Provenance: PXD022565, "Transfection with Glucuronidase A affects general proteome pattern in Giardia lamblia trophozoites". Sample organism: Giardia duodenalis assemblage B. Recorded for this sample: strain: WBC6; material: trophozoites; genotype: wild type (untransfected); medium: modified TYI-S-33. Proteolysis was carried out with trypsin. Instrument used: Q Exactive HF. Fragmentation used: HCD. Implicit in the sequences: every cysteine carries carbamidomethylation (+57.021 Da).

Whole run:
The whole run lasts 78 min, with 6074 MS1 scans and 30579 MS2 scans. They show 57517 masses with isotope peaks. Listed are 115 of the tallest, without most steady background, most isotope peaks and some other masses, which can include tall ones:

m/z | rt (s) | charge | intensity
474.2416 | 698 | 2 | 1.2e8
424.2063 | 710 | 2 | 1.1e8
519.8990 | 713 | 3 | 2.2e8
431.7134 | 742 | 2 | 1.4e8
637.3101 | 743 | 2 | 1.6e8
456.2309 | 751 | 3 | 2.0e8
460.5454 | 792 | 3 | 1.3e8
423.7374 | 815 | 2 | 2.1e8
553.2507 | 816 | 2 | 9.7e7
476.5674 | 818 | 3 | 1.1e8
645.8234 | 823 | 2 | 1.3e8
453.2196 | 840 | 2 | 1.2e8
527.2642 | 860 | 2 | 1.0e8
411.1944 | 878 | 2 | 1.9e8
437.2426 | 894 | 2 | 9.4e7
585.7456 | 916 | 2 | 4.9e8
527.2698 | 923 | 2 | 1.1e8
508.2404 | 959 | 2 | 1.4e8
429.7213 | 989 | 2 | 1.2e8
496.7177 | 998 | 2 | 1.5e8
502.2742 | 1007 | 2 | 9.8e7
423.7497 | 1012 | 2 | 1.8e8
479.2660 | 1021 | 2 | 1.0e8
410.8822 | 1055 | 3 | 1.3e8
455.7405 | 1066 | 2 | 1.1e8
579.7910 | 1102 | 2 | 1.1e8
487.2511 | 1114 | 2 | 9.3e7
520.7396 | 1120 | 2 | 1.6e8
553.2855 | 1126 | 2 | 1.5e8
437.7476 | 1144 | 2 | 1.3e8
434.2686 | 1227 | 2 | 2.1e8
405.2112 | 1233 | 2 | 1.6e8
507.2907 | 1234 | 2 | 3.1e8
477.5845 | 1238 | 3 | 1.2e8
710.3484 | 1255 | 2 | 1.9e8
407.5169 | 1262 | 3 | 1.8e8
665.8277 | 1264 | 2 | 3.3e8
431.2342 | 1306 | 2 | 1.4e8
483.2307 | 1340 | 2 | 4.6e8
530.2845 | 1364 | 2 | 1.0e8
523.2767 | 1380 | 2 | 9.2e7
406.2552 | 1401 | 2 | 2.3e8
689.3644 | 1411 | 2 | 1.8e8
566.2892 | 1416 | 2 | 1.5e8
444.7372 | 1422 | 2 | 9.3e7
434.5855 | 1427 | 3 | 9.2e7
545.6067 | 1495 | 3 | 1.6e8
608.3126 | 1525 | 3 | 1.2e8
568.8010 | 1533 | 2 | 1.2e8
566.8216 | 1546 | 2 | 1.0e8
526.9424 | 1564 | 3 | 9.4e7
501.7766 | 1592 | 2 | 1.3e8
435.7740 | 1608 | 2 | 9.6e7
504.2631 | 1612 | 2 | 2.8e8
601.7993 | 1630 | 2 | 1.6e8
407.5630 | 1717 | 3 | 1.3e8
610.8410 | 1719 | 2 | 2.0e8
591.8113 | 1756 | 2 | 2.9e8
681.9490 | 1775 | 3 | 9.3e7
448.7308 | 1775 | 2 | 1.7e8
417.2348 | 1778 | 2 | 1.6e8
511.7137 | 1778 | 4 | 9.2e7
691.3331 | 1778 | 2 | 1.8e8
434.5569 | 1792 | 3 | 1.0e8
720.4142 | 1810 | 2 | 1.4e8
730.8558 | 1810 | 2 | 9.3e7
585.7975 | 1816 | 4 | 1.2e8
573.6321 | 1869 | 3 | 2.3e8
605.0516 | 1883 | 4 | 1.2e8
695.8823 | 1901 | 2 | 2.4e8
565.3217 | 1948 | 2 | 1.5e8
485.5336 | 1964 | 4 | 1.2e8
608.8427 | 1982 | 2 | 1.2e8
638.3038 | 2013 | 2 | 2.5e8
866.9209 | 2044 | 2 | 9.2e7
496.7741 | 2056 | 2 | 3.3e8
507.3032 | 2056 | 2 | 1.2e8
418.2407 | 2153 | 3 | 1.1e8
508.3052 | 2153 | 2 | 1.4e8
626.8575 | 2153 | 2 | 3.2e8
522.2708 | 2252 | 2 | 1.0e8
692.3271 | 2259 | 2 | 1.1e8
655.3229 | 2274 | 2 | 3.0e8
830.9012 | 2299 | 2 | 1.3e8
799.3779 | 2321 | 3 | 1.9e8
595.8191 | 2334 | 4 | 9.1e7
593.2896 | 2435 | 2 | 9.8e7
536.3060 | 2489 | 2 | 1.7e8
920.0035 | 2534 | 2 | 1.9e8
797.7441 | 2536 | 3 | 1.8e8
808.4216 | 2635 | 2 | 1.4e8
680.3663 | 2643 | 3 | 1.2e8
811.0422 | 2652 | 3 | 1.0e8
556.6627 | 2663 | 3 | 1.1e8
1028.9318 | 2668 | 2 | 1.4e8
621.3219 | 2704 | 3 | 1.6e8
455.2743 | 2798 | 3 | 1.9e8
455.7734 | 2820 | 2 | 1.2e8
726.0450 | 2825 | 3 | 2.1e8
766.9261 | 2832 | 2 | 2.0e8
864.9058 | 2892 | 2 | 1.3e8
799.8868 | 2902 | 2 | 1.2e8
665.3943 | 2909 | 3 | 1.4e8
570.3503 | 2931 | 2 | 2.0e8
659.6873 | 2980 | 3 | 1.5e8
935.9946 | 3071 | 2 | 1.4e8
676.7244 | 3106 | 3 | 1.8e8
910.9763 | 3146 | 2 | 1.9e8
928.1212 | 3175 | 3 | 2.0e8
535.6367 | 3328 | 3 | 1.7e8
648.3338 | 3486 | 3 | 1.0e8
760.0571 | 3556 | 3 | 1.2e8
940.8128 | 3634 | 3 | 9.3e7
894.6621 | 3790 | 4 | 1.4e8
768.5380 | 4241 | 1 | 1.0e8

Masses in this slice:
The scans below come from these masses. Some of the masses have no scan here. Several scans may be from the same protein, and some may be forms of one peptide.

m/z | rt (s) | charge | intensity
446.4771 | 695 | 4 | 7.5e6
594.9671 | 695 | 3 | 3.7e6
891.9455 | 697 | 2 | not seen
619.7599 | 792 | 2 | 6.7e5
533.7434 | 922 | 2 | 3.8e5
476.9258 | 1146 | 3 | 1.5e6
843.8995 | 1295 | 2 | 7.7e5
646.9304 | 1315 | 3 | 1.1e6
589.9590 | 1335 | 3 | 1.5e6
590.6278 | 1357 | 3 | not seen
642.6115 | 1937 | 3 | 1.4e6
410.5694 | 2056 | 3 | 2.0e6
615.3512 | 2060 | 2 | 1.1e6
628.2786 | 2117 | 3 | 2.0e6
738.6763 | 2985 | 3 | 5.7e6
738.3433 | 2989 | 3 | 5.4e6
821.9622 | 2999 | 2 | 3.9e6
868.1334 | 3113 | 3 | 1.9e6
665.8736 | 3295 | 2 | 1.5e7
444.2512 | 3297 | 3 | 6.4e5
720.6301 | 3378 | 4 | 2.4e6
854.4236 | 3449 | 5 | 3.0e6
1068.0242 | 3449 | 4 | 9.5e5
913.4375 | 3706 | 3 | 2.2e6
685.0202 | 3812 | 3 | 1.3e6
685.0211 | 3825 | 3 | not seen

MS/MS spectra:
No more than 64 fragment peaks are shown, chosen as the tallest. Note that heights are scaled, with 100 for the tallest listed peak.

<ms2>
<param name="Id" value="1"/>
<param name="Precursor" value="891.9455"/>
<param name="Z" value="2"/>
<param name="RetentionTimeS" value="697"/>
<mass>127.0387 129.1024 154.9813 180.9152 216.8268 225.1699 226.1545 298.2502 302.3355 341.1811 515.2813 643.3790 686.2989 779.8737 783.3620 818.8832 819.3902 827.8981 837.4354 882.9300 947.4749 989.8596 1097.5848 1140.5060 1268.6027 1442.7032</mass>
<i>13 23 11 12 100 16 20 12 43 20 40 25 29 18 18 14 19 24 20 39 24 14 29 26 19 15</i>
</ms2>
What it could be:
1) KPDSEEPKNDKPAEAK | 99%
Ions assigned:
y(5) 515.2813
y(6) 643.3790
y(10) 1097.5848
y(13) 1442.7032
y(15)^2+ 827.8981
b(2) 226.1545
b(3) 341.1811
b(6) 686.2989
b(7) 783.3620
b(10) 1140.5060
b(11) 1268.6027
b(15)^2+ 818.8832
y(1)-H2O 129.1024
y(15)-NH3^2+ 819.3902
prec-H2O^2+ 882.9300

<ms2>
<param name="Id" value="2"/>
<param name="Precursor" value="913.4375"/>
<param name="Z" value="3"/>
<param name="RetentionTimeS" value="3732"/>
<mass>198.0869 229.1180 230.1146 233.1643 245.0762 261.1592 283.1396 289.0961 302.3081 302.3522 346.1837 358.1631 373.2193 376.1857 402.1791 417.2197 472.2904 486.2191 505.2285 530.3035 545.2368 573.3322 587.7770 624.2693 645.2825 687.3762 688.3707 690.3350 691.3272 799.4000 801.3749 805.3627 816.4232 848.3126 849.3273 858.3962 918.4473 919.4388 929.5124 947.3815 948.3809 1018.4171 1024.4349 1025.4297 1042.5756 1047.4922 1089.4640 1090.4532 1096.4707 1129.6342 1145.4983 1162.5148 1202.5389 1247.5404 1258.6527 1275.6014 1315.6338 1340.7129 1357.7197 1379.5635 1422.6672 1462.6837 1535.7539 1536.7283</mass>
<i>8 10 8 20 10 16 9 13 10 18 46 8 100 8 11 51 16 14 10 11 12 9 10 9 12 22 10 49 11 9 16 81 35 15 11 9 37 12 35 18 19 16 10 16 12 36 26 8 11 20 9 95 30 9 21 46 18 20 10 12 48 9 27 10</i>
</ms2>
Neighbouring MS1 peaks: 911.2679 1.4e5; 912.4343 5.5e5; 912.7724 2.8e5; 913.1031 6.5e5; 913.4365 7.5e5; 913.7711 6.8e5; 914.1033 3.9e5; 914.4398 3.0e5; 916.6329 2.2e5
What it could be:
1) SAKENDGVGCAILFIDEIDCIAGNR isolated at M+1 | 99%
Ions assigned:
y(3) 346.1837
y(4) 417.2197
y(5) 530.3035
y(6) 690.3350
y(7) 805.3627
y(8) 918.4473
y(9) 1047.4922
y(10) 1162.5148
y(11) 1275.6014
y(12) 1422.6672
y(13) 1535.7539
b(6) 645.2825
b(8) 801.3749
b(9) 858.3962
b(10) 1018.4171
b(11) 1089.4640
b(11)^2+ 545.2368
b(12) 1202.5389
b(13) 1315.6338
y(10)-NH3 1145.4983
int ID 229.1180
int LF-CO 233.1643
int DE 245.0762
int LF 261.1592
int GCA 289.0961
int IDE 358.1631
int FID 376.1857
int GCAI 402.1791
int FIDE 505.2285

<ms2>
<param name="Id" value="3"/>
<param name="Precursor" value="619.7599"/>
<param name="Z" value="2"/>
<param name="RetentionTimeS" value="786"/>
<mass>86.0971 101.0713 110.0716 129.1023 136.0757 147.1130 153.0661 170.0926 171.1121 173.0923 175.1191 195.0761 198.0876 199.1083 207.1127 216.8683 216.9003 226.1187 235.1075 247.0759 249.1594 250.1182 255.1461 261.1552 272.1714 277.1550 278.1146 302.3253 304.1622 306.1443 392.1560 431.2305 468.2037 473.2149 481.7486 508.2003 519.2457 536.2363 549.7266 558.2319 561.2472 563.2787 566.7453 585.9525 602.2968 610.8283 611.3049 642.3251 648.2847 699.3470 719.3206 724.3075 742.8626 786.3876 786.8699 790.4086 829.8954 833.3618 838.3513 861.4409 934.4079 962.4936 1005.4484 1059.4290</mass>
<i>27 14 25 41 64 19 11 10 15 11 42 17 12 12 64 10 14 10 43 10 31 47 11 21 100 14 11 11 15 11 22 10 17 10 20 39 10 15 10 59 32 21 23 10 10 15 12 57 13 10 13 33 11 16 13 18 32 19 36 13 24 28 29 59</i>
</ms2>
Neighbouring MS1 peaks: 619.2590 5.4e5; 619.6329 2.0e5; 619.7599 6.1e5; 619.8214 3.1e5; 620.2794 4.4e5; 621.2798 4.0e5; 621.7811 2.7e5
What it could be:
1) TGQDPGQTM(+15.99)CK | 30%
Ions assigned:
y(1) 147.1130
y(1)-H2O 129.1023
immonium Q 101.0713
Likely also present: AYATNAEDEQK [z=2] - b(2) 235.1075, b(3) 306.1443, y(5) 648.2847, y(6) 719.3206, y(7) 833.3618, y(8) 934.4079, y(9) 1005.4484

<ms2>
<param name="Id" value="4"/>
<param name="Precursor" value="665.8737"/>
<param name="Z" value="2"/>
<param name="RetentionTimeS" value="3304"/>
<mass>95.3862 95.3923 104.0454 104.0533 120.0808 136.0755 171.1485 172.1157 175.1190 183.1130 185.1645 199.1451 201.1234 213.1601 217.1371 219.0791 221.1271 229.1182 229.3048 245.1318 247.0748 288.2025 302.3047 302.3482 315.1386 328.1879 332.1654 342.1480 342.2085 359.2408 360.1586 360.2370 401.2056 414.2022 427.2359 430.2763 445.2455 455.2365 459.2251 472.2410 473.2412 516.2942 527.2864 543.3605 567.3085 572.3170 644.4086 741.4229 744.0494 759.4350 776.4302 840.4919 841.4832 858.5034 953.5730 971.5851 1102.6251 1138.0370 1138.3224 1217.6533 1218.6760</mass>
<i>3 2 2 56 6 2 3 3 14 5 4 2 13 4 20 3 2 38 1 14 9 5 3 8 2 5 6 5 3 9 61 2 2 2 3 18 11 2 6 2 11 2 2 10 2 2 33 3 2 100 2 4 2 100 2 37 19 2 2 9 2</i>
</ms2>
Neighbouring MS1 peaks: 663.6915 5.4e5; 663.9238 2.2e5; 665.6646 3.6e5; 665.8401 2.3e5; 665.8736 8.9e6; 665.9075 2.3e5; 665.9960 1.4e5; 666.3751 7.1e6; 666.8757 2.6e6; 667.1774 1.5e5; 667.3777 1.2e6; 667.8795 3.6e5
What it could be:
1) LDMLVDTLAALR | 99%
Ions assigned:
y(1) 175.1190
y(2) 288.2025
y(3) 359.2408
y(4) 430.2763
y(5) 543.3605
y(6) 644.4086
y(7) 759.4350
y(8) 858.5034
y(9) 971.5851
y(10) 1102.6251
y(11) 1217.6533
b(2) 229.1182
b(3) 360.1586
b(4) 473.2412
y(7)-H2O 741.4229
y(8)-H2O 840.4919
y(8)-NH3 841.4832
y(9)-H2O 953.5730
b(3)-H2O 342.1480
b(4)-H2O 455.2365
a(2) 201.1234
a(3) 332.1654
a(4) 445.2455
int LV-CO 185.1645
int LV 213.1601
int ML-CO 217.1371
int DM-CO 219.0791
int ML 245.1318
int DM 247.0748
int LVD 328.1879
int DTLA 401.2056
int DMLV 459.2251
immonium M 104.0533

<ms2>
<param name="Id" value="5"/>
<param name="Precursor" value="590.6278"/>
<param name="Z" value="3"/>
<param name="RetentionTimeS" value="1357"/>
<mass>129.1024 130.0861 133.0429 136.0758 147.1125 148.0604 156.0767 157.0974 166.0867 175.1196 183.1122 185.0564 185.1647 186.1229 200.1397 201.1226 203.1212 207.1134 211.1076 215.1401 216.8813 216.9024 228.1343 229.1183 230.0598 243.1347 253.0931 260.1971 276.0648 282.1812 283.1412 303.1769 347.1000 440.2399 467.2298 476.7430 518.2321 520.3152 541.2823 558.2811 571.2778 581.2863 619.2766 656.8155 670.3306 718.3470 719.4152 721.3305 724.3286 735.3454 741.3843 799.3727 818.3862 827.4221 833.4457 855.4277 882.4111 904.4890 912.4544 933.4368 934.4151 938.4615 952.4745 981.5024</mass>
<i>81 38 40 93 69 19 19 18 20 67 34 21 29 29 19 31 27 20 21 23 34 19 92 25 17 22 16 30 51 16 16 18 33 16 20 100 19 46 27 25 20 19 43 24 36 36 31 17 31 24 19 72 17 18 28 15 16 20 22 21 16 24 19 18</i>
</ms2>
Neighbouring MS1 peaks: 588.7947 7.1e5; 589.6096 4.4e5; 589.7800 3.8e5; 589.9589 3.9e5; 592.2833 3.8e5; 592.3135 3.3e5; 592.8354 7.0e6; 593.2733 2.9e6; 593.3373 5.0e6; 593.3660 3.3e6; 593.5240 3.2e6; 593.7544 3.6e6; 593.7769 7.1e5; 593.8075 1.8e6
What it could be:
1) INVEATNNIEETHQR isolated at M+2 | 99%
Ions assigned:
y(1) 175.1196
y(2) 303.1769
y(3) 440.2399
y(4) 541.2823
y(5) 670.3306
y(6) 799.3727
y(7) 912.4544
y(11)^2+ 656.8155
y(12)^2+ 721.3305
b(2) 228.1343
b(2)-NH3 211.1076
b(9)-NH3 952.4745
a(2) 200.1397

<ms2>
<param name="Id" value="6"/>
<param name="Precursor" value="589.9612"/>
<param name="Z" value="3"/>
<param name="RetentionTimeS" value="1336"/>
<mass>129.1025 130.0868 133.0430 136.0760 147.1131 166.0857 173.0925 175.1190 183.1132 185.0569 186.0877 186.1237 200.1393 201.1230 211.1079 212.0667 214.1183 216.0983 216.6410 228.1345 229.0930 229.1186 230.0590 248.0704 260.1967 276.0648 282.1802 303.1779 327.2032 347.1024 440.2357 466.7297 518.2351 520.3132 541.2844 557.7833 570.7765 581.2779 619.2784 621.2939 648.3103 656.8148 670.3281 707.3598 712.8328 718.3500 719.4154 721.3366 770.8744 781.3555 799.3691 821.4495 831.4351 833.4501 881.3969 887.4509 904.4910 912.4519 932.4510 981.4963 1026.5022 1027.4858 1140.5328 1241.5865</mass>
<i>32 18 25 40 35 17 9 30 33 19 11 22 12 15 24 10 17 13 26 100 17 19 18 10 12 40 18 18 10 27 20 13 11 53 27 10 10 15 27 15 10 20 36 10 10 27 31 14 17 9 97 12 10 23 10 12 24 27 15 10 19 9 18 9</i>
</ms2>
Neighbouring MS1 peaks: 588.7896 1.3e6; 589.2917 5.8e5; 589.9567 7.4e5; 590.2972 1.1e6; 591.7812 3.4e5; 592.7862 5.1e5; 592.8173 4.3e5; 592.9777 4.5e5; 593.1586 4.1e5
What it could be:
1) INVEATNNIEETHQR | 99%
Ions assigned:
y(1) 175.1190
y(2) 303.1779
y(3) 440.2357
y(4) 541.2844
y(5) 670.3281
y(6) 799.3691
y(7) 912.4519
y(8) 1026.5022
y(9) 1140.5328
y(9)^2+ 570.7765
y(10) 1241.5865
y(10)^2+ 621.2939
y(11)^2+ 656.8148
y(12)^2+ 721.3366
y(13)^2+ 770.8744
b(2) 228.1345
b(3) 327.2032
y(6)-H2O 781.3555
b(2)-NH3 211.1079
a(2) 200.1393
int AT 173.0925
int NV-CO 186.1237
int VE-CO 201.1230
int NV 214.1183
int TN 216.0983
int NN 229.0930
int VE 229.1186

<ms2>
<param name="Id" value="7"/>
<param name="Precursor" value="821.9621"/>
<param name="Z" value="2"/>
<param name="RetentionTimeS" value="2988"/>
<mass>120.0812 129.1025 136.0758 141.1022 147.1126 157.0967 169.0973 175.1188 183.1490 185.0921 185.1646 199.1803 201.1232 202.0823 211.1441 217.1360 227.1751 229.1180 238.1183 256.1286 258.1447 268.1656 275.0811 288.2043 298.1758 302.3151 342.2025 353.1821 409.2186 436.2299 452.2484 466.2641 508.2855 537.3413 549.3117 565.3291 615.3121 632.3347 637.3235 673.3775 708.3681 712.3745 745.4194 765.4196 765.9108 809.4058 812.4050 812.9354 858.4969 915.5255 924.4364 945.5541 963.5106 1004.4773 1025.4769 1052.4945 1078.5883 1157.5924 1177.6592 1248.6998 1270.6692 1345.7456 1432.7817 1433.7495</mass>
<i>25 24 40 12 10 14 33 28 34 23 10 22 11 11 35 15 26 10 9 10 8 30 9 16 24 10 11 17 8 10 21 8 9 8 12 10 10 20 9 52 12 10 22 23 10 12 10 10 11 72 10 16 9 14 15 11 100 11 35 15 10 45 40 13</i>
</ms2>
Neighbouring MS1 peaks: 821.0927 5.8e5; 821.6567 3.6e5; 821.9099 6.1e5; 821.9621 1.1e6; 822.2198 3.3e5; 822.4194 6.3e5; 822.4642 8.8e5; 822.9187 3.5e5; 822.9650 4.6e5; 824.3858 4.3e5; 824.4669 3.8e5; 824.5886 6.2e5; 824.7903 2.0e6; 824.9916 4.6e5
What it could be:
1) IPSPAVYGLLSQEIR | 99%
Ions assigned:
y(1) 175.1188
y(2) 288.2043
y(5) 632.3347
y(6) 745.4194
y(7) 858.4969
y(8) 915.5255
y(9) 1078.5883
y(10) 1177.6592
y(11) 1248.6998
y(12) 1345.7456
y(12)^2+ 673.3775
y(13) 1432.7817
y(14)^2+ 765.4196
b(2) 211.1441
b(3) 298.1758
b(5) 466.2641
b(6) 565.3291
y(5)-NH3 615.3121
a(2) 183.1490
a(6) 537.3413
int PA-CO 141.1022
int PS-CO 157.0967
int PA 169.0973
int PS 185.0921
int LL-CO 199.1803
int LS 201.1232
int LL 227.1751
int SPA-H2O 238.1183
int SPA 256.1286
int PAV 268.1656
int PSPA 353.1821
int PSPAV 452.2484
immonium Y 136.0758

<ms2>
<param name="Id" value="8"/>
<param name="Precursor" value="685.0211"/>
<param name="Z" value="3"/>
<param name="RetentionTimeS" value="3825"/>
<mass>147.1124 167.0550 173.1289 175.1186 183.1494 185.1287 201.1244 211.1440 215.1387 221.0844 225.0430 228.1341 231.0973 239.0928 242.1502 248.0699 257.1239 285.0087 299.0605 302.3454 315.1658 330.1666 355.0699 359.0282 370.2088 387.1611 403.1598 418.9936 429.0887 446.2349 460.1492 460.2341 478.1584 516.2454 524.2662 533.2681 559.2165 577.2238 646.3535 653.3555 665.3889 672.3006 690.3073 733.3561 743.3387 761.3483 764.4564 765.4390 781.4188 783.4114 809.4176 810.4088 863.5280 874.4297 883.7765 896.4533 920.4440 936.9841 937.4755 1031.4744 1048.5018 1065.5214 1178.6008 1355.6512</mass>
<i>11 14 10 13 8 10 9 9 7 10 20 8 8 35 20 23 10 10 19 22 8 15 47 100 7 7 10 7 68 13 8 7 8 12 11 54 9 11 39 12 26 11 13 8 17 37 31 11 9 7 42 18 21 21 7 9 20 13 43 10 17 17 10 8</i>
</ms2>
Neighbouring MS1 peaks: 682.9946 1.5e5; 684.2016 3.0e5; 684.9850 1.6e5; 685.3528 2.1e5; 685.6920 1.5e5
What it could be:
1) SCTEVLAILQQYLSNNAK isolated at M+1 | 99%
Ions assigned:
y(1) 147.1124
y(4) 446.2349
y(5) 533.2681
y(6) 646.3535
y(7) 809.4176
y(8) 937.4755
y(9) 1065.5214
y(10) 1178.6008
b(2) 248.0699
b(4) 478.1584
b(5) 577.2238
b(6) 690.3073
b(7) 761.3483
b(8) 874.4297
y(2)-NH3 201.1244
y(3)-NH3 315.1658
y(5)-NH3 516.2454
y(8)-NH3 920.4440
y(8)-H2O^2+ 460.2341
y(9)-NH3 1048.5018
y(9)-H2O^2+ 524.2662
b(4)-H2O 460.1492
b(5)-H2O 559.2165
b(6)-H2O 672.3006
b(7)-H2O 743.3387
a(7) 733.3561
int LA 185.1287
int TE 231.0973
int LQ 242.1502
int QQ 257.1239
int TEV 330.1666
int LQQ 370.2088
int SNNA 387.1611

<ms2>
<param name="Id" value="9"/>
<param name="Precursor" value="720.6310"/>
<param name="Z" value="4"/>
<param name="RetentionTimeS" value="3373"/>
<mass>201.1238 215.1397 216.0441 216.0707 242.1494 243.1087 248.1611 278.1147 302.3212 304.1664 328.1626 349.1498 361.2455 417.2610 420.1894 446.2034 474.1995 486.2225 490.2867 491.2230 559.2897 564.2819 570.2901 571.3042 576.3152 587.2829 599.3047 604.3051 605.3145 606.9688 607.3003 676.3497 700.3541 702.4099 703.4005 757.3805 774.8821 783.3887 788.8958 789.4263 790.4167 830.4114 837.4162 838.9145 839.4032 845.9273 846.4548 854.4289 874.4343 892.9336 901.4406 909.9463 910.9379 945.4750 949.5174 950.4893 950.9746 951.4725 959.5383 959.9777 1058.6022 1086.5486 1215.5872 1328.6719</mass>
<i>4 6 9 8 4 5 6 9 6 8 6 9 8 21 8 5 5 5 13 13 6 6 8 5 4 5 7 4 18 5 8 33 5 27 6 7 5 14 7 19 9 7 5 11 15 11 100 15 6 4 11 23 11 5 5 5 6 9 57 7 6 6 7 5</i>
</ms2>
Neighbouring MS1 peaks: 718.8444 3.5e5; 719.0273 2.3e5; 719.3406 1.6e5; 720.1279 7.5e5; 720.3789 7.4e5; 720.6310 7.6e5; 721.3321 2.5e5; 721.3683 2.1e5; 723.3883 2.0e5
What it could be: no reliable match

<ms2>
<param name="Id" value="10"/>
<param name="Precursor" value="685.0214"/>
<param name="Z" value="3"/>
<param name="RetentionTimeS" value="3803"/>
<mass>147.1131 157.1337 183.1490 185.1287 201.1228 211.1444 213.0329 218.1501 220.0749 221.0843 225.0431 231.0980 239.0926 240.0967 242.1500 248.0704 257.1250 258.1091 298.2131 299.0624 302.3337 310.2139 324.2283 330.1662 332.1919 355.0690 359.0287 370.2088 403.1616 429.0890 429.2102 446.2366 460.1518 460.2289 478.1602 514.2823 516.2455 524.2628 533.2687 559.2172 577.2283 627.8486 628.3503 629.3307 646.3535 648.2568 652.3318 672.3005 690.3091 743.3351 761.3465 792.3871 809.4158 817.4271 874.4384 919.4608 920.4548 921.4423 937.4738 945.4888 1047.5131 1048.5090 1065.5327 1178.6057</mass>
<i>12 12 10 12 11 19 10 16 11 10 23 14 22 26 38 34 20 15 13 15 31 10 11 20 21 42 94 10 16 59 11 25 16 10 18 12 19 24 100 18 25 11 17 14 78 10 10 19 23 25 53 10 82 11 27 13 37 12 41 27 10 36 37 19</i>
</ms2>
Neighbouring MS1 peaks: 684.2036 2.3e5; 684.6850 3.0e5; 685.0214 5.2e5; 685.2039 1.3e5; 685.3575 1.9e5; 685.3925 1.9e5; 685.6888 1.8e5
What it could be:
1) SCTEVLAILQQYLSNNAK isolated at M+1 | 99%
Ions assigned:
y(1) 147.1131
y(2) 218.1501
y(3) 332.1919
y(4) 446.2366
y(5) 533.2687
y(6) 646.3535
y(7) 809.4158
y(8) 937.4738
y(9) 1065.5327
b(2) 248.0704
b(4) 478.1602
b(5) 577.2283
b(6) 690.3091
b(7) 761.3465
b(8) 874.4384
y(2)-NH3 201.1228
y(4)-NH3 429.2102
y(5)-NH3 516.2455
y(6)-NH3 629.3307
y(7)-NH3 792.3871
y(8)-H2O 919.4608
y(8)-NH3 920.4548
y(9)-H2O 1047.5131
y(9)-NH3 1048.5090
y(9)-H2O^2+ 524.2628
b(4)-H2O 460.1518
b(5)-H2O 559.2172
b(6)-H2O 672.3005
b(7)-H2O 743.3351
a(2) 220.0749
int LA-CO 157.1337
int LA 185.1287
int TE 231.0980
int LQ 242.1500
int QQ 257.1250
int LAI 298.2131
int TEV 330.1662
int LQQ 370.2088

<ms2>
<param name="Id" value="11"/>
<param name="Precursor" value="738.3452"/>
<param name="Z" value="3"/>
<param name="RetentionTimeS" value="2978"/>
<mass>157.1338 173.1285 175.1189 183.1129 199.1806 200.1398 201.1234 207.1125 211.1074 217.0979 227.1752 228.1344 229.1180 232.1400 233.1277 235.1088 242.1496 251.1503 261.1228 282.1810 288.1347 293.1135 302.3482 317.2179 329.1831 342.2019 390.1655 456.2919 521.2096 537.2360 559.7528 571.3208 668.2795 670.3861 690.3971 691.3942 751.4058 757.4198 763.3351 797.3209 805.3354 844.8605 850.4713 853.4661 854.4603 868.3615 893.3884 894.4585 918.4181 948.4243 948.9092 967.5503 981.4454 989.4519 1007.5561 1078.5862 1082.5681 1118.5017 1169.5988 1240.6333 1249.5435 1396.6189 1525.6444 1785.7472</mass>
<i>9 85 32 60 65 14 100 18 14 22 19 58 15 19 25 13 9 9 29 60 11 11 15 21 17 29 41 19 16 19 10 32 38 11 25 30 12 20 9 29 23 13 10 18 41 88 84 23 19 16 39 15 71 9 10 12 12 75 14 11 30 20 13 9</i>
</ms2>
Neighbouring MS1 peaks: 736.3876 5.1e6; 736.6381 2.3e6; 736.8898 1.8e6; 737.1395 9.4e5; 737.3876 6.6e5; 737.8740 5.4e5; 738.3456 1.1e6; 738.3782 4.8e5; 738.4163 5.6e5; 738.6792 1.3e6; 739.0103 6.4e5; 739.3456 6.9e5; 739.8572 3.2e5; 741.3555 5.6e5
What it could be:
1) VTVQPYEFMHLAEFCEGR | 99%
Ions assigned:
y(1) 175.1189
y(2) 232.1400
y(4) 521.2096
y(5) 668.2795
y(6) 797.3209
y(7) 868.3615
y(8) 981.4454
y(9) 1118.5017
y(9)^2+ 559.7528
y(10) 1249.5435
y(11) 1396.6189
y(12) 1525.6444
y(12)^2+ 763.3351
y(13)^2+ 844.8605
y(14) 1785.7472
y(14)^2+ 893.3884
b(2) 201.1234
y(6)-H2O^2+ 390.1655
y(15)-H2O^2+ 948.4243
y(15)-NH3^2+ 948.9092
b(2)-H2O 183.1129
b(3)-H2O 282.1810
b(15)-NH3^2+ 918.4181
a(2) 173.1285
int VQ-CO 200.1398
int VQ 228.1344
int PY-CO 233.1277
int HL 251.1503
int PY 261.1228
int YE 293.1135
int TVQ 329.1831
int PYEF 537.2360
int PYEFMH 805.3354

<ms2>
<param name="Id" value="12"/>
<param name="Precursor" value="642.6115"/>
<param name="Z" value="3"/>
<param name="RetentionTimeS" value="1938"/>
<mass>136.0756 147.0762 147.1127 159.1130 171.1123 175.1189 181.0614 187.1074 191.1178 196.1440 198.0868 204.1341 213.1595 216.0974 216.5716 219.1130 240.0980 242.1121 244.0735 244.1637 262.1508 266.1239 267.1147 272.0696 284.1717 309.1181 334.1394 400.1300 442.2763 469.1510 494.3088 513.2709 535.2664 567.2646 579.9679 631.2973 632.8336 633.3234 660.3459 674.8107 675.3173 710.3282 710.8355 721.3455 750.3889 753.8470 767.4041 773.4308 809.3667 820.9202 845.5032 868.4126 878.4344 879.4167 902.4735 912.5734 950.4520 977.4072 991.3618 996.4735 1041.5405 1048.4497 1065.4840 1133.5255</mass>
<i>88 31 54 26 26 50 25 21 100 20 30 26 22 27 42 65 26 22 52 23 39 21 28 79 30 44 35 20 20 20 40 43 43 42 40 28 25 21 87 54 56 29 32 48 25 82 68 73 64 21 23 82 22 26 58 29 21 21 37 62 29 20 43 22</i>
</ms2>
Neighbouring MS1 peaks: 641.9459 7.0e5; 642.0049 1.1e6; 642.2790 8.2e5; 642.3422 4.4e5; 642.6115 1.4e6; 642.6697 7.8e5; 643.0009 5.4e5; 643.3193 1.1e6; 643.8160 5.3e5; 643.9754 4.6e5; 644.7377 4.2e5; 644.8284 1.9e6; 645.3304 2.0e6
What it could be:
1) ECQSASGAHQFWCISR isolated at M+2 | 98%
Ions assigned:
y(1) 175.1189
y(2) 262.1508
y(4) 535.2664
y(5) 721.3455
y(6) 868.4126
y(7) 996.4735
y(8) 1133.5255
y(8)^2+ 567.2646
y(10)^2+ 631.2973
y(11)^2+ 674.8107
y(12)^2+ 710.3282
y(13)^2+ 753.8470
y(14)-NH3^2+ 809.3667
b(2)-H2O 272.0696
b(3)-H2O 400.1300
int ASG-H2O 198.0868
int ASG 216.0974
int GAH 266.1239
y(11)^2+ isotope 675.3173
y(12)^2+ isotope 710.8355

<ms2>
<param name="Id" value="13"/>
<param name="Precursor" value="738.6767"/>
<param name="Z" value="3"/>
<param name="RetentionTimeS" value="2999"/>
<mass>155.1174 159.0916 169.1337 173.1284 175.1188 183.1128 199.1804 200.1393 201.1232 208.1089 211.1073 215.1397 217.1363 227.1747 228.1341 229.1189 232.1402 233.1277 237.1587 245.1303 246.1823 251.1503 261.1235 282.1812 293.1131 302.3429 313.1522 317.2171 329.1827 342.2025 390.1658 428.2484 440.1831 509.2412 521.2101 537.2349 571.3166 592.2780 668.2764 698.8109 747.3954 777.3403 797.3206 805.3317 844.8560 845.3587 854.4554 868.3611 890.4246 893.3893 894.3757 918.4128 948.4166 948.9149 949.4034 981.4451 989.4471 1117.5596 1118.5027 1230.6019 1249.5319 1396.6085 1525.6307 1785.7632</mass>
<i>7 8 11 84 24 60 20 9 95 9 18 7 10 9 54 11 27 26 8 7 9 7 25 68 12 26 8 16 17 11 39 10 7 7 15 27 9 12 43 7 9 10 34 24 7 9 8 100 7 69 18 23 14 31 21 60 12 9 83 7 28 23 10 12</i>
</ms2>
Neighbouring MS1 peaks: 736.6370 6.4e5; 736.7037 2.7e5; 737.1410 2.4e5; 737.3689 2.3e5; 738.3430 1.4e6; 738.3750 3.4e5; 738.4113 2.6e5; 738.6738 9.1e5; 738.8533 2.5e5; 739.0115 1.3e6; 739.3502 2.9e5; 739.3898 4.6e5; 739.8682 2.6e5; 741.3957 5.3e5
What it could be:
1) VTVQPYEFMHLAEFCEGR isolated at M+1 | 99%
Ions assigned:
y(1) 175.1188
y(2) 232.1402
y(4) 521.2101
y(5) 668.2764
y(6) 797.3206
y(7) 868.3611
y(8) 981.4451
y(9) 1118.5027
y(10) 1249.5319
y(11) 1396.6085
y(11)^2+ 698.8109
y(12) 1525.6307
y(13)^2+ 844.8560
y(14) 1785.7632
y(14)^2+ 893.3893
b(2) 201.1232
b(4) 428.2484
y(6)-H2O^2+ 390.1658
y(15)-H2O^2+ 948.4166
y(15)-NH3^2+ 948.9149
b(2)-H2O 183.1128
b(3)-H2O 282.1812
b(15)-NH3^2+ 918.4128
a(2) 173.1284
int VQ-CO 200.1393
int VQ 228.1341
int PY-CO 233.1277
int HL 251.1503
int PY 261.1235
int YE 293.1131
int TVQ 329.1827
int YEF 440.1831
int PYEF 537.2349
int PYEFMH 805.3317
y(13)^2+ isotope 845.3587

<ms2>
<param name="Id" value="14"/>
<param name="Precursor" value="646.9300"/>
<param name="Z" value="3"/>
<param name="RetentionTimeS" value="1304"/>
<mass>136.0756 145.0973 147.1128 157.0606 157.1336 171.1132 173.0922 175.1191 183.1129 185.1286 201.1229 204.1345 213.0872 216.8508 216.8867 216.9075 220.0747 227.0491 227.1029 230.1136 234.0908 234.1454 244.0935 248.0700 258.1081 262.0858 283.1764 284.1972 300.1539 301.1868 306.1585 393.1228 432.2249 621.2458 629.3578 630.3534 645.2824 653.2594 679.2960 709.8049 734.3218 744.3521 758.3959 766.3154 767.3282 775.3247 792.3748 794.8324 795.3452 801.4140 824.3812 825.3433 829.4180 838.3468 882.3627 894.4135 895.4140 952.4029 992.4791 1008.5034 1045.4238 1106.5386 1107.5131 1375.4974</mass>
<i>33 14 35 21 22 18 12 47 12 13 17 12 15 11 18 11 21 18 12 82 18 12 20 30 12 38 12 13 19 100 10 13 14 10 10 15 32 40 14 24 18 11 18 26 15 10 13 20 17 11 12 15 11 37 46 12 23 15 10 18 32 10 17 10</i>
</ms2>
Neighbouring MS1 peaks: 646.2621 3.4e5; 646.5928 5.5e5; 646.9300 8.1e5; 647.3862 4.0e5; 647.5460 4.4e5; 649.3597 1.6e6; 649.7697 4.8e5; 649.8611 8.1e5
What it could be:
1) TCSGPEESHCLSCMPGK isolated at M+2 | 99%
Ions assigned:
y(1) 147.1128
y(2) 204.1345
y(3) 301.1868
y(4) 432.2249
y(6) 679.2960
y(7) 792.3748
y(8) 952.4029
y(13)^2+ 766.3154
y(14)^2+ 794.8324
y(15)^2+ 838.3468
b(2) 262.0858
y(3)-H2O 283.1764
a(2) 234.0908

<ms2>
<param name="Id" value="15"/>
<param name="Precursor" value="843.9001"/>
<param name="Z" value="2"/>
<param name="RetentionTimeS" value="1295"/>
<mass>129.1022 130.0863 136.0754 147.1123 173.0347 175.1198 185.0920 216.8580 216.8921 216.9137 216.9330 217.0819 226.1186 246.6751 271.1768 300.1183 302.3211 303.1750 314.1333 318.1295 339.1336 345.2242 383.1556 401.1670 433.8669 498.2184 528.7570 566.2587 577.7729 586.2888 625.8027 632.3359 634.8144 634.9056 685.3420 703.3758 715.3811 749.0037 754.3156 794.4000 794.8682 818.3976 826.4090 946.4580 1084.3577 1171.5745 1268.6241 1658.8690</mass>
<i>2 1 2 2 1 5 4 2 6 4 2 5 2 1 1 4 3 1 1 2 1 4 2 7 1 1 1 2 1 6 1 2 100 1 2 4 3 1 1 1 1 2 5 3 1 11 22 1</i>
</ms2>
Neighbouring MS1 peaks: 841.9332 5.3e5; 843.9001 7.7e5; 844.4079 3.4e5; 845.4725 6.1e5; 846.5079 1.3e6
What it could be:
1) TDTTPPQQDASAEGLR | 99%
Ions assigned:
y(1) 175.1198
y(3) 345.2242
y(6) 632.3359
y(7) 703.3758
y(8) 818.3976
y(9) 946.4580
y(11) 1171.5745
y(11)^2+ 586.2888
y(12) 1268.6241
y(12)^2+ 634.8144
y(13)^2+ 685.3420
b(2) 217.0819
b(3) 318.1295
y(2)-NH3 271.1768
y(10)-H2O^2+ 528.7570
y(11)-NH3^2+ 577.7729
b(3)-H2O 300.1183
b(4)-H2O 401.1670
b(5)-H2O 498.2184
int PQ 226.1186
int PPQQD 566.2587

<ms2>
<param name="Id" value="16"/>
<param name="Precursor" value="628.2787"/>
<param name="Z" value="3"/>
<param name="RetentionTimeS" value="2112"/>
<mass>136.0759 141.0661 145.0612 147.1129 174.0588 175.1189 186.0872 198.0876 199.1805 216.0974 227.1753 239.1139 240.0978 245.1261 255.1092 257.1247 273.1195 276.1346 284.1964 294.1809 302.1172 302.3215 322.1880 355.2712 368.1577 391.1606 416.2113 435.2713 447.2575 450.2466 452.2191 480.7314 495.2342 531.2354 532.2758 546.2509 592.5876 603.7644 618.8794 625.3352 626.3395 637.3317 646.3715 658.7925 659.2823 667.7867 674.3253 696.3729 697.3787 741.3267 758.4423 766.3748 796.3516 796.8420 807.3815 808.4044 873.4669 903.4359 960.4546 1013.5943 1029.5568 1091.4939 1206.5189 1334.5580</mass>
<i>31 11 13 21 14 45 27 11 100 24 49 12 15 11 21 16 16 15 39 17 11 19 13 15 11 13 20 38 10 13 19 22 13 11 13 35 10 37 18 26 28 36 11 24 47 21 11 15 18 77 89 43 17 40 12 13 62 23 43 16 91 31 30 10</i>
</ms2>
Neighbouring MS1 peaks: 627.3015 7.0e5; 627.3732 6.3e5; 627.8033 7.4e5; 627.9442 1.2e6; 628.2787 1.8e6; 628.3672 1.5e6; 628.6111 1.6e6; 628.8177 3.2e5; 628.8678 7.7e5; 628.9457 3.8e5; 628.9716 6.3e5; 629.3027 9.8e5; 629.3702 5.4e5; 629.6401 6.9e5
What it could be:
1) AGGSQFQDMGHESDLFR isolated at M+1 | 99%
Ions assigned:
y(1) 175.1189
y(2) 322.1880
y(3) 435.2713
y(5) 637.3317
y(6) 766.3748
y(7) 903.4359
y(7)^2+ 452.2191
y(8) 960.4546
y(8)^2+ 480.7314
y(9) 1091.4939
y(9)^2+ 546.2509
y(10) 1206.5189
y(10)^2+ 603.7644
y(11)^2+ 667.7867
y(12)^2+ 741.3267
b(3) 186.0872
b(4) 273.1195
y(11)-H2O^2+ 658.7925
y(13)-H2O^2+ 796.3516
y(13)-NH3^2+ 796.8420
b(4)-H2O 255.1092
b(7)-NH3 659.2823
a(4) 245.1261
int GS 145.0612
int SQ-H2O 198.0876
int SQ 216.0974
int QF 276.1346
int FQD 391.1606

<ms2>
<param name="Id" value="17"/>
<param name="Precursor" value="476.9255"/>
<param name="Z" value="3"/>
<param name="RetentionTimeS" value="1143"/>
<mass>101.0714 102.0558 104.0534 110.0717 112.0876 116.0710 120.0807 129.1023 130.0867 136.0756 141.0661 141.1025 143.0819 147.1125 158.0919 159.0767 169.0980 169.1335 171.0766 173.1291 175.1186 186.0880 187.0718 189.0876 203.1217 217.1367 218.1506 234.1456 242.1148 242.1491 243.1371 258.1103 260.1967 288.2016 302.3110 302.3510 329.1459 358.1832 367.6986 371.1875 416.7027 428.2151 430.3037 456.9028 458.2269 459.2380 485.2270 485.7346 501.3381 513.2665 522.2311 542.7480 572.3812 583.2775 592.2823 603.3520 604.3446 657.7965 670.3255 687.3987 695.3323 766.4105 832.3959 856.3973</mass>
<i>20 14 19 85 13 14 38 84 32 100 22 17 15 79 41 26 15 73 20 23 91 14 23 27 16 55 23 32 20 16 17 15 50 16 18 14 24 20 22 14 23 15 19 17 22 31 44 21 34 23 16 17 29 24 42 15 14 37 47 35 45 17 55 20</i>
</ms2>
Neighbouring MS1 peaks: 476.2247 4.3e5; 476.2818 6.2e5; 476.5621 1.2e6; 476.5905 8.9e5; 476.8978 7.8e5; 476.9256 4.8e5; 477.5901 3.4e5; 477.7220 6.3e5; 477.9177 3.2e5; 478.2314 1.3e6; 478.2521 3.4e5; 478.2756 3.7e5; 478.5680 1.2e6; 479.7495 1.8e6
What it could be:
1) SNRPASGADAAAVIK isolated at M+1 | 99%
Ions assigned:
y(1) 147.1125
y(2) 260.1967
y(4) 430.3037
y(5) 501.3381
y(6) 572.3812
y(7) 687.3987
b(3) 358.1832
b(7) 670.3255
b(8)^2+ 371.1875
b(9) 856.3973
y(1)-H2O 129.1023
y(1)-NH3 130.0867
immonium R-NH3 112.0876

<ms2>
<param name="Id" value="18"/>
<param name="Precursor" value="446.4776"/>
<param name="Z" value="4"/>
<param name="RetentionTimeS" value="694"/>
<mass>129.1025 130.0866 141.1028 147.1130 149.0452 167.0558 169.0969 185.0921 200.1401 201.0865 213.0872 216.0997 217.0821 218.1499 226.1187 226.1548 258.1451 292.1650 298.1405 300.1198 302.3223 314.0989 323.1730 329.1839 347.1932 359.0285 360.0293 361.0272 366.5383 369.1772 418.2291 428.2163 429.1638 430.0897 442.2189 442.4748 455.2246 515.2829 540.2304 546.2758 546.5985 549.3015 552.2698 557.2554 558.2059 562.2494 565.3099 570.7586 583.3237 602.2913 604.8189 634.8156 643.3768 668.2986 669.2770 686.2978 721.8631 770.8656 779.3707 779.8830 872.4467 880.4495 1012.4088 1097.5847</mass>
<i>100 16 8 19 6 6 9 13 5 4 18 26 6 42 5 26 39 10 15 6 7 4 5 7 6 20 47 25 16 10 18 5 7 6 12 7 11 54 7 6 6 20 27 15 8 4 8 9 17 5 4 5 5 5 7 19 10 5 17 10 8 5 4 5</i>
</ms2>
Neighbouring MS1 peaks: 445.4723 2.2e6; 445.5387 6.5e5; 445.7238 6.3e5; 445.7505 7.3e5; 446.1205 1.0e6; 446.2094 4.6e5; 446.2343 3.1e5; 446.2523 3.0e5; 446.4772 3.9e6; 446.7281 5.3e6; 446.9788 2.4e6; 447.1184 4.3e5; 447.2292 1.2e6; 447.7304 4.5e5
The same neutral mass as scan 1, at another charge and at about the same time. The peaks in common include scan 1's b(2), b(6), y(5), y(6) and y(10).
What it could be:
1) KPDSEEPKNDKPAEAK | 99%
Ions assigned:
y(1) 147.1130
y(2) 218.1499
y(3) 347.1932
y(4) 418.2291
y(5) 515.2829
y(5)^2+ 258.1451
y(6) 643.3768
y(8) 872.4467
y(10) 1097.5847
y(10)^2+ 549.3015
y(10)^3+ 366.5383
y(13)^2+ 721.8631
y(14)^2+ 779.3707
y(15)^3+ 552.2698
b(2) 226.1548
b(4) 428.2163
b(5) 557.2554
b(6) 686.2978
b(10)^2+ 570.7586
b(11)^2+ 634.8156
y(1)-H2O 129.1025
y(1)-NH3 130.0866
y(2)-H2O 200.1401
y(3)-H2O 329.1839
y(11)-H2O^2+ 604.8189
y(14)-NH3^2+ 770.8656
b(3)-H2O 323.1730
b(5)-NH3 540.2304
b(6)-NH3 669.2770
b(10)-NH3^2+ 562.2494
prec-NH3^4+ 442.2189
int PA-CO 141.1028
int PA 169.0969
int PD-CO 185.0921
int AE 201.0865
int PD 213.0872
int SE 217.0821
int PAE 298.1405
int PDS 300.1198
int PAEA 369.1772
int PDSE 429.1638
int PKND 455.2246
int PDSEE 558.2059
int PKNDK 583.3237

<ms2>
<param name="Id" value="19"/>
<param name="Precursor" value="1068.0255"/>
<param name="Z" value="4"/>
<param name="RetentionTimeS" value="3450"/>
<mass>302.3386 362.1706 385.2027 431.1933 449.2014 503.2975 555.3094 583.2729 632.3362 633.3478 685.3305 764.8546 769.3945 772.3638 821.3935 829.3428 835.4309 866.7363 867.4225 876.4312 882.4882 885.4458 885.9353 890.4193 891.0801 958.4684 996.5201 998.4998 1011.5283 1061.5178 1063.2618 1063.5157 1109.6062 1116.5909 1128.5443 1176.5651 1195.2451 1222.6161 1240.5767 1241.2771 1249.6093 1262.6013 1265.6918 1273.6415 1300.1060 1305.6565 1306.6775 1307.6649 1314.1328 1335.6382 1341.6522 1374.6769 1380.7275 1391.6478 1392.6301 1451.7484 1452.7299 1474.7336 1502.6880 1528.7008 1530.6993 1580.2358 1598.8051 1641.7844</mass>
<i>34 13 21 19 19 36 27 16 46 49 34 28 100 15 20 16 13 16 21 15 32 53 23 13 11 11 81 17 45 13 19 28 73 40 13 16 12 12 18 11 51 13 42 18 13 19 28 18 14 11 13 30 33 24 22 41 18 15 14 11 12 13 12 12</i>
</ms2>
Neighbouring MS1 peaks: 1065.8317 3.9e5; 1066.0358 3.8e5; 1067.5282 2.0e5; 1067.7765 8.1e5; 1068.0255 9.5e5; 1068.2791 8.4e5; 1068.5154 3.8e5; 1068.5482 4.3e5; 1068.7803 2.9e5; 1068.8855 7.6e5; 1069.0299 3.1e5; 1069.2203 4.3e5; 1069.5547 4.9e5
What it could be:
1) VFDSVHSLFTEEHLKPELQDMDAFADGVLNIHESQLR isolated at M+2 | 95%
Ions assigned:
y(4) 503.2975
y(5) 632.3362
y(6) 769.3945
y(6)^2+ 385.2027
y(7) 882.4882
y(8) 996.5201
y(9) 1109.6062
y(9)^2+ 555.3094
y(11) 1265.6918
y(11)^2+ 633.3478
y(12) 1380.7275
y(13) 1451.7484
y(14) 1598.8051
y(15)^2+ 835.4309
y(17)^2+ 958.4684
y(22)^2+ 1249.6093
y(33)^3+ 1273.6415
b(3) 362.1706
b(4) 449.2014
b(6) 685.3305
b(7) 772.3638
b(8) 885.4458
b(11) 1262.6013
b(12) 1391.6478
b(13) 1528.7008
b(13)^2+ 764.8546
b(14) 1641.7844
b(14)^2+ 821.3935
b(17)^2+ 998.4998
b(20)^2+ 1176.5651
b(22)^3+ 866.7363
b(23)^3+ 890.4193
y(22)-H2O^2+ 1240.5767
b(4)-H2O 431.1933
b(8)-H2O 867.4225
b(15)-H2O^2+ 876.4312
prec-NH3^4+ 1063.2618
int PELQD 583.2729
prec-NH3^4+ isotope 1063.5157

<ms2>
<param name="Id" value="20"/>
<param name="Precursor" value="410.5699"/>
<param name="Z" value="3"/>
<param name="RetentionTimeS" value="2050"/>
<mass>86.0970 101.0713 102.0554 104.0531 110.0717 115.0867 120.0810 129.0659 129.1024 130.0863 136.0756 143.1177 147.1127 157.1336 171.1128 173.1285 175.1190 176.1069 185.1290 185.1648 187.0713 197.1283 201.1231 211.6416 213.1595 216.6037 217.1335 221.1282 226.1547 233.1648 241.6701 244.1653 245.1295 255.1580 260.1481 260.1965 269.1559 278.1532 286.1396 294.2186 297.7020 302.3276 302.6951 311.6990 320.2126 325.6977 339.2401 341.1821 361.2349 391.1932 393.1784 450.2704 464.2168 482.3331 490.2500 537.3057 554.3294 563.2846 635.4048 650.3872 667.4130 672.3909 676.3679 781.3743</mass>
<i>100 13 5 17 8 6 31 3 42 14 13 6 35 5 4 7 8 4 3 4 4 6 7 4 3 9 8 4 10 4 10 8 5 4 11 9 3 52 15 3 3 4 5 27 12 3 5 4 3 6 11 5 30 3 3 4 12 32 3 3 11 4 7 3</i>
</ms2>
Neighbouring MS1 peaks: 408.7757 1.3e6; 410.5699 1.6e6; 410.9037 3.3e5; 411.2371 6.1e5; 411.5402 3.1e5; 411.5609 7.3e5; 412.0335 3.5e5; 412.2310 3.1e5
What it could be:
1) PKLSQIVADMK | 99%
Ions assigned:
y(1) 147.1127
y(2) 278.1532
y(3) 393.1784
y(4) 464.2168
y(5) 563.2846
y(6) 676.3679
b(2) 226.1547
b(3) 339.2401
b(5) 554.3294
b(6) 667.4130
y(1)-H2O 129.1024
y(1)-NH3 130.0863
b(5)-NH3 537.3057
b(5)-NH3^2+ 269.1559
b(6)-NH3 650.3872
b(6)-NH3^2+ 325.6977
int VA-CO 143.1177
int VA 171.1128
int LS-CO 173.1285
int IV-CO 185.1648
int AD 187.0713
int LS 201.1231
int IV 213.1595
int VAD 286.1396
immonium L/I 86.0970
immonium Q 101.0713
immonium M 104.0531

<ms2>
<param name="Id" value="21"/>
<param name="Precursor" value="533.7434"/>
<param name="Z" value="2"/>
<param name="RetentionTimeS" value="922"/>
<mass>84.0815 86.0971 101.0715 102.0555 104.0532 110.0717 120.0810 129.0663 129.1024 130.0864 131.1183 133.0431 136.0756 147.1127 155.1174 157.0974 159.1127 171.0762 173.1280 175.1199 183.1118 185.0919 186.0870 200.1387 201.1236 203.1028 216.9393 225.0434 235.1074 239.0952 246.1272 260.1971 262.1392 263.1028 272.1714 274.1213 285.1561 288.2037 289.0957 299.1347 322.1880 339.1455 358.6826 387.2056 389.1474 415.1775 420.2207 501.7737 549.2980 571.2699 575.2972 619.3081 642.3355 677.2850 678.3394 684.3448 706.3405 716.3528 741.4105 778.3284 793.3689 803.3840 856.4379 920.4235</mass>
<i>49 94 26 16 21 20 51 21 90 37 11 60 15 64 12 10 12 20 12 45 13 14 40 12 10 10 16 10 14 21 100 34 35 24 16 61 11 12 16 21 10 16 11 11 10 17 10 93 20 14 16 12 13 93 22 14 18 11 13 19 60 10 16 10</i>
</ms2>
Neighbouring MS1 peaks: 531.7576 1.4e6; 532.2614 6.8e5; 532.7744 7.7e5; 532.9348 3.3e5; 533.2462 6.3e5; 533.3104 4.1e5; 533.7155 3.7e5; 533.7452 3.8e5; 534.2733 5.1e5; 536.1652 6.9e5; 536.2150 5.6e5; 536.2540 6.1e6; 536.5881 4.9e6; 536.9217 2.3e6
What it could be:
1) CLDESSTVR | 99%
Ions assigned:
y(1) 175.1199
y(5) 549.2980
y(6) 678.3394
y(7) 793.3689
b(2) 274.1213
b(3) 389.1474
a(1) 133.0431
a(2) 246.1272
immonium L/I 86.0971
immonium E 102.0555

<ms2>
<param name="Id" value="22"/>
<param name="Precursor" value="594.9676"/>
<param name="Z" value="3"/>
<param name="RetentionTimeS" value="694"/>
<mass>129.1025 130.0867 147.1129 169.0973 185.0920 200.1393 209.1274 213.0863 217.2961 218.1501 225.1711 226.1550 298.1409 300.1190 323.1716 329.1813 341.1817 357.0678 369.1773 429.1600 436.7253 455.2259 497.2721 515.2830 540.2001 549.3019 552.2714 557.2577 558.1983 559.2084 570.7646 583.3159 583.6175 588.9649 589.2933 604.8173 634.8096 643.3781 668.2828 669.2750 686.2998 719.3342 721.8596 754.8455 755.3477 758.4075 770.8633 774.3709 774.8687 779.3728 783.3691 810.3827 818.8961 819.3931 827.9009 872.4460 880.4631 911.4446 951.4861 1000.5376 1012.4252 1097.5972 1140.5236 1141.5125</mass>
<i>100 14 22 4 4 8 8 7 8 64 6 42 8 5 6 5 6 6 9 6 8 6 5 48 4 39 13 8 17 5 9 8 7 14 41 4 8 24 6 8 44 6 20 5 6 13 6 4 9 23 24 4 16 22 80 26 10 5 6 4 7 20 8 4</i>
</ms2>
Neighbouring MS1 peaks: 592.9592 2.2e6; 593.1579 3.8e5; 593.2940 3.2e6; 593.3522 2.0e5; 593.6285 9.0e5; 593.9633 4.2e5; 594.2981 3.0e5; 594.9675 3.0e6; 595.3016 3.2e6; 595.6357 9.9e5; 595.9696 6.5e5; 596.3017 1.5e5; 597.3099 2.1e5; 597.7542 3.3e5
Same neutral mass as scan 18, in a different charge state and at about the same time. The peaks in common include scan 18's y(5), y(6), y(8), y(10), y(10)^2+, y(13)^2+, y(14)^2+ and y(15)^3+.
What it could be:
1) KPDSEEPKNDKPAEAK | 99%
Ions assigned:
y(1) 147.1129
y(2) 218.1501
y(5) 515.2830
y(6) 643.3781
y(7) 758.4075
y(8) 872.4460
y(8)^2+ 436.7253
y(9) 1000.5376
y(10) 1097.5972
y(10)^2+ 549.3019
y(13)^2+ 721.8596
y(14)^2+ 779.3728
y(15)^2+ 827.9009
y(15)^3+ 552.2714
b(2) 226.1550
b(3) 341.1817
b(5) 557.2577
b(6) 686.2998
b(8) 911.4446
b(10) 1140.5236
b(10)^2+ 570.7646
b(11)^2+ 634.8096
b(14)^2+ 783.3691
b(15)^2+ 818.8961
y(1)-H2O 129.1025
y(1)-NH3 130.0867
y(2)-H2O 200.1393
y(3)-H2O 329.1813
y(5)-H2O 497.2721
y(11)-H2O^2+ 604.8173
y(14)-NH3^2+ 770.8633
y(15)-NH3^2+ 819.3931
b(2)-NH3 209.1274
b(3)-H2O 323.1716
b(6)-H2O 668.2828
b(6)-NH3 669.2750
b(14)-H2O^2+ 774.3709
b(14)-NH3^2+ 774.8687
b(15)-NH3^2+ 810.3827
prec-H2O^3+ 588.9649
prec-NH3^3+ 589.2933
int PA 169.0973
int PD-CO 185.0920
int PD 213.0863
int PAE 298.1409
int PDS 300.1190
int PAEA 369.1773
int PDSE 429.1600
int PKND 455.2259
int PKNDK 583.3159

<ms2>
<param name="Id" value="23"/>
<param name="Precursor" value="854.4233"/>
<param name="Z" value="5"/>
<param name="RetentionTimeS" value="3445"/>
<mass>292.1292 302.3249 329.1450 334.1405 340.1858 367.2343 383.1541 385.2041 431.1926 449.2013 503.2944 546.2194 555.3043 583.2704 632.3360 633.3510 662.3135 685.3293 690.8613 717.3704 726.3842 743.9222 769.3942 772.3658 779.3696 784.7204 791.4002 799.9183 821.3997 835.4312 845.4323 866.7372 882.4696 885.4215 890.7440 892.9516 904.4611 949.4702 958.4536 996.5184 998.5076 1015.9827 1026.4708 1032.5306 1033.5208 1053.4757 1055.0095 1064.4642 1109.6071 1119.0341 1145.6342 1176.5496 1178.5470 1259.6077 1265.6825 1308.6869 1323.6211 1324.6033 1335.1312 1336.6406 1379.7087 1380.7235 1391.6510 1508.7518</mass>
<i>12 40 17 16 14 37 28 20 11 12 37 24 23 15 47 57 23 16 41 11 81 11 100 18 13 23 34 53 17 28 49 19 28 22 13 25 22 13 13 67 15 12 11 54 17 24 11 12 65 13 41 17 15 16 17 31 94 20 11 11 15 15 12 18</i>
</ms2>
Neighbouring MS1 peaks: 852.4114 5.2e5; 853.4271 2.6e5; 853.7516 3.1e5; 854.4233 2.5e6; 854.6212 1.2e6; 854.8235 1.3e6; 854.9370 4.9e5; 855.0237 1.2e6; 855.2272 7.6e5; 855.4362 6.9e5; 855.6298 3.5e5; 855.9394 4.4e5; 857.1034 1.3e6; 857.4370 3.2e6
What it could be:
1) VFDSVHSLFTEEHLKPELQDMDAFADGVLNIHESQLR isolated at M+1 | 98%
Ions assigned:
y(4) 503.2944
y(5) 632.3360
y(6) 769.3942
y(6)^2+ 385.2041
y(7) 882.4696
y(8) 996.5184
y(9) 1109.6071
y(9)^2+ 555.3043
y(11) 1265.6825
y(11)^2+ 633.3510
y(12) 1380.7235
y(12)^2+ 690.8613
y(13)^2+ 726.3842
y(14)^2+ 799.9183
y(15)^2+ 835.4312
y(16)^2+ 892.9516
y(17)^2+ 958.4536
y(18)^2+ 1015.9827
b(4) 449.2013
b(6) 685.3293
b(7) 772.3658
b(9) 1032.5306
b(12) 1391.6510
b(14)^2+ 821.3997
b(17)^2+ 998.5076
b(20)^3+ 784.7204
b(22)^3+ 866.7372
b(23)^2+ 1335.1312
y(13)-H2O^2+ 717.3704
y(14)-NH3^2+ 791.4002
y(17)-H2O^2+ 949.4702
b(4)-H2O 431.1926
int DAF 334.1405
int PEL 340.1858
int PELQD 583.2704

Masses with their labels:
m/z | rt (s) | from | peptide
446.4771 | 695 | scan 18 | KPDSEEPKNDKPAEAK
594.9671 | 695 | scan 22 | KPDSEEPKNDKPAEAK
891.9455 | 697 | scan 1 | KPDSEEPKNDKPAEAK
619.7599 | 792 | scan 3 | TGQDPGQTM(+15.99)CK (only a guess)
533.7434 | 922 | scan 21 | CLDESSTVR
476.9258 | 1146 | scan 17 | SNRPASGADAAAVIK isolated at M+1
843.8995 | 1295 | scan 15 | TDTTPPQQDASAEGLR
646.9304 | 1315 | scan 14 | TCSGPEESHCLSCMPGK isolated at M+2
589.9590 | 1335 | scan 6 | INVEATNNIEETHQR
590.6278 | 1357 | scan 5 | INVEATNNIEETHQR isolated at M+2
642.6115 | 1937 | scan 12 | ECQSASGAHQFWCISR isolated at M+2
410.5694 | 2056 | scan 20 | PKLSQIVADMK
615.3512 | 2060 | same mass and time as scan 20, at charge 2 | PKLSQIVADMK
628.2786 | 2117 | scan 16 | AGGSQFQDMGHESDLFR isolated at M+1
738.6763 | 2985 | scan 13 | VTVQPYEFMHLAEFCEGR isolated at M+1
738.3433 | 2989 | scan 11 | VTVQPYEFMHLAEFCEGR
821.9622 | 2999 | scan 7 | IPSPAVYGLLSQEIR
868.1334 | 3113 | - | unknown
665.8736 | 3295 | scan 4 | LDMLVDTLAALR
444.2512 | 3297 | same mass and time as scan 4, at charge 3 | LDMLVDTLAALR
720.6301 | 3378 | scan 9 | unknown
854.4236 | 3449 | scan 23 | VFDSVHSLFTEEHLKPELQDMDAFADGVLNIHESQLR isolated at M+1
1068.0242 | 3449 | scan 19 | VFDSVHSLFTEEHLKPELQDMDAFADGVLNIHESQLR isolated at M+2
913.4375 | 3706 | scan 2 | SAKENDGVGCAILFIDEIDCIAGNR isolated at M+1
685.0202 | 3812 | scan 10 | SCTEVLAILQQYLSNNAK isolated at M+1
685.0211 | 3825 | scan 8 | SCTEVLAILQQYLSNNAK isolated at M+1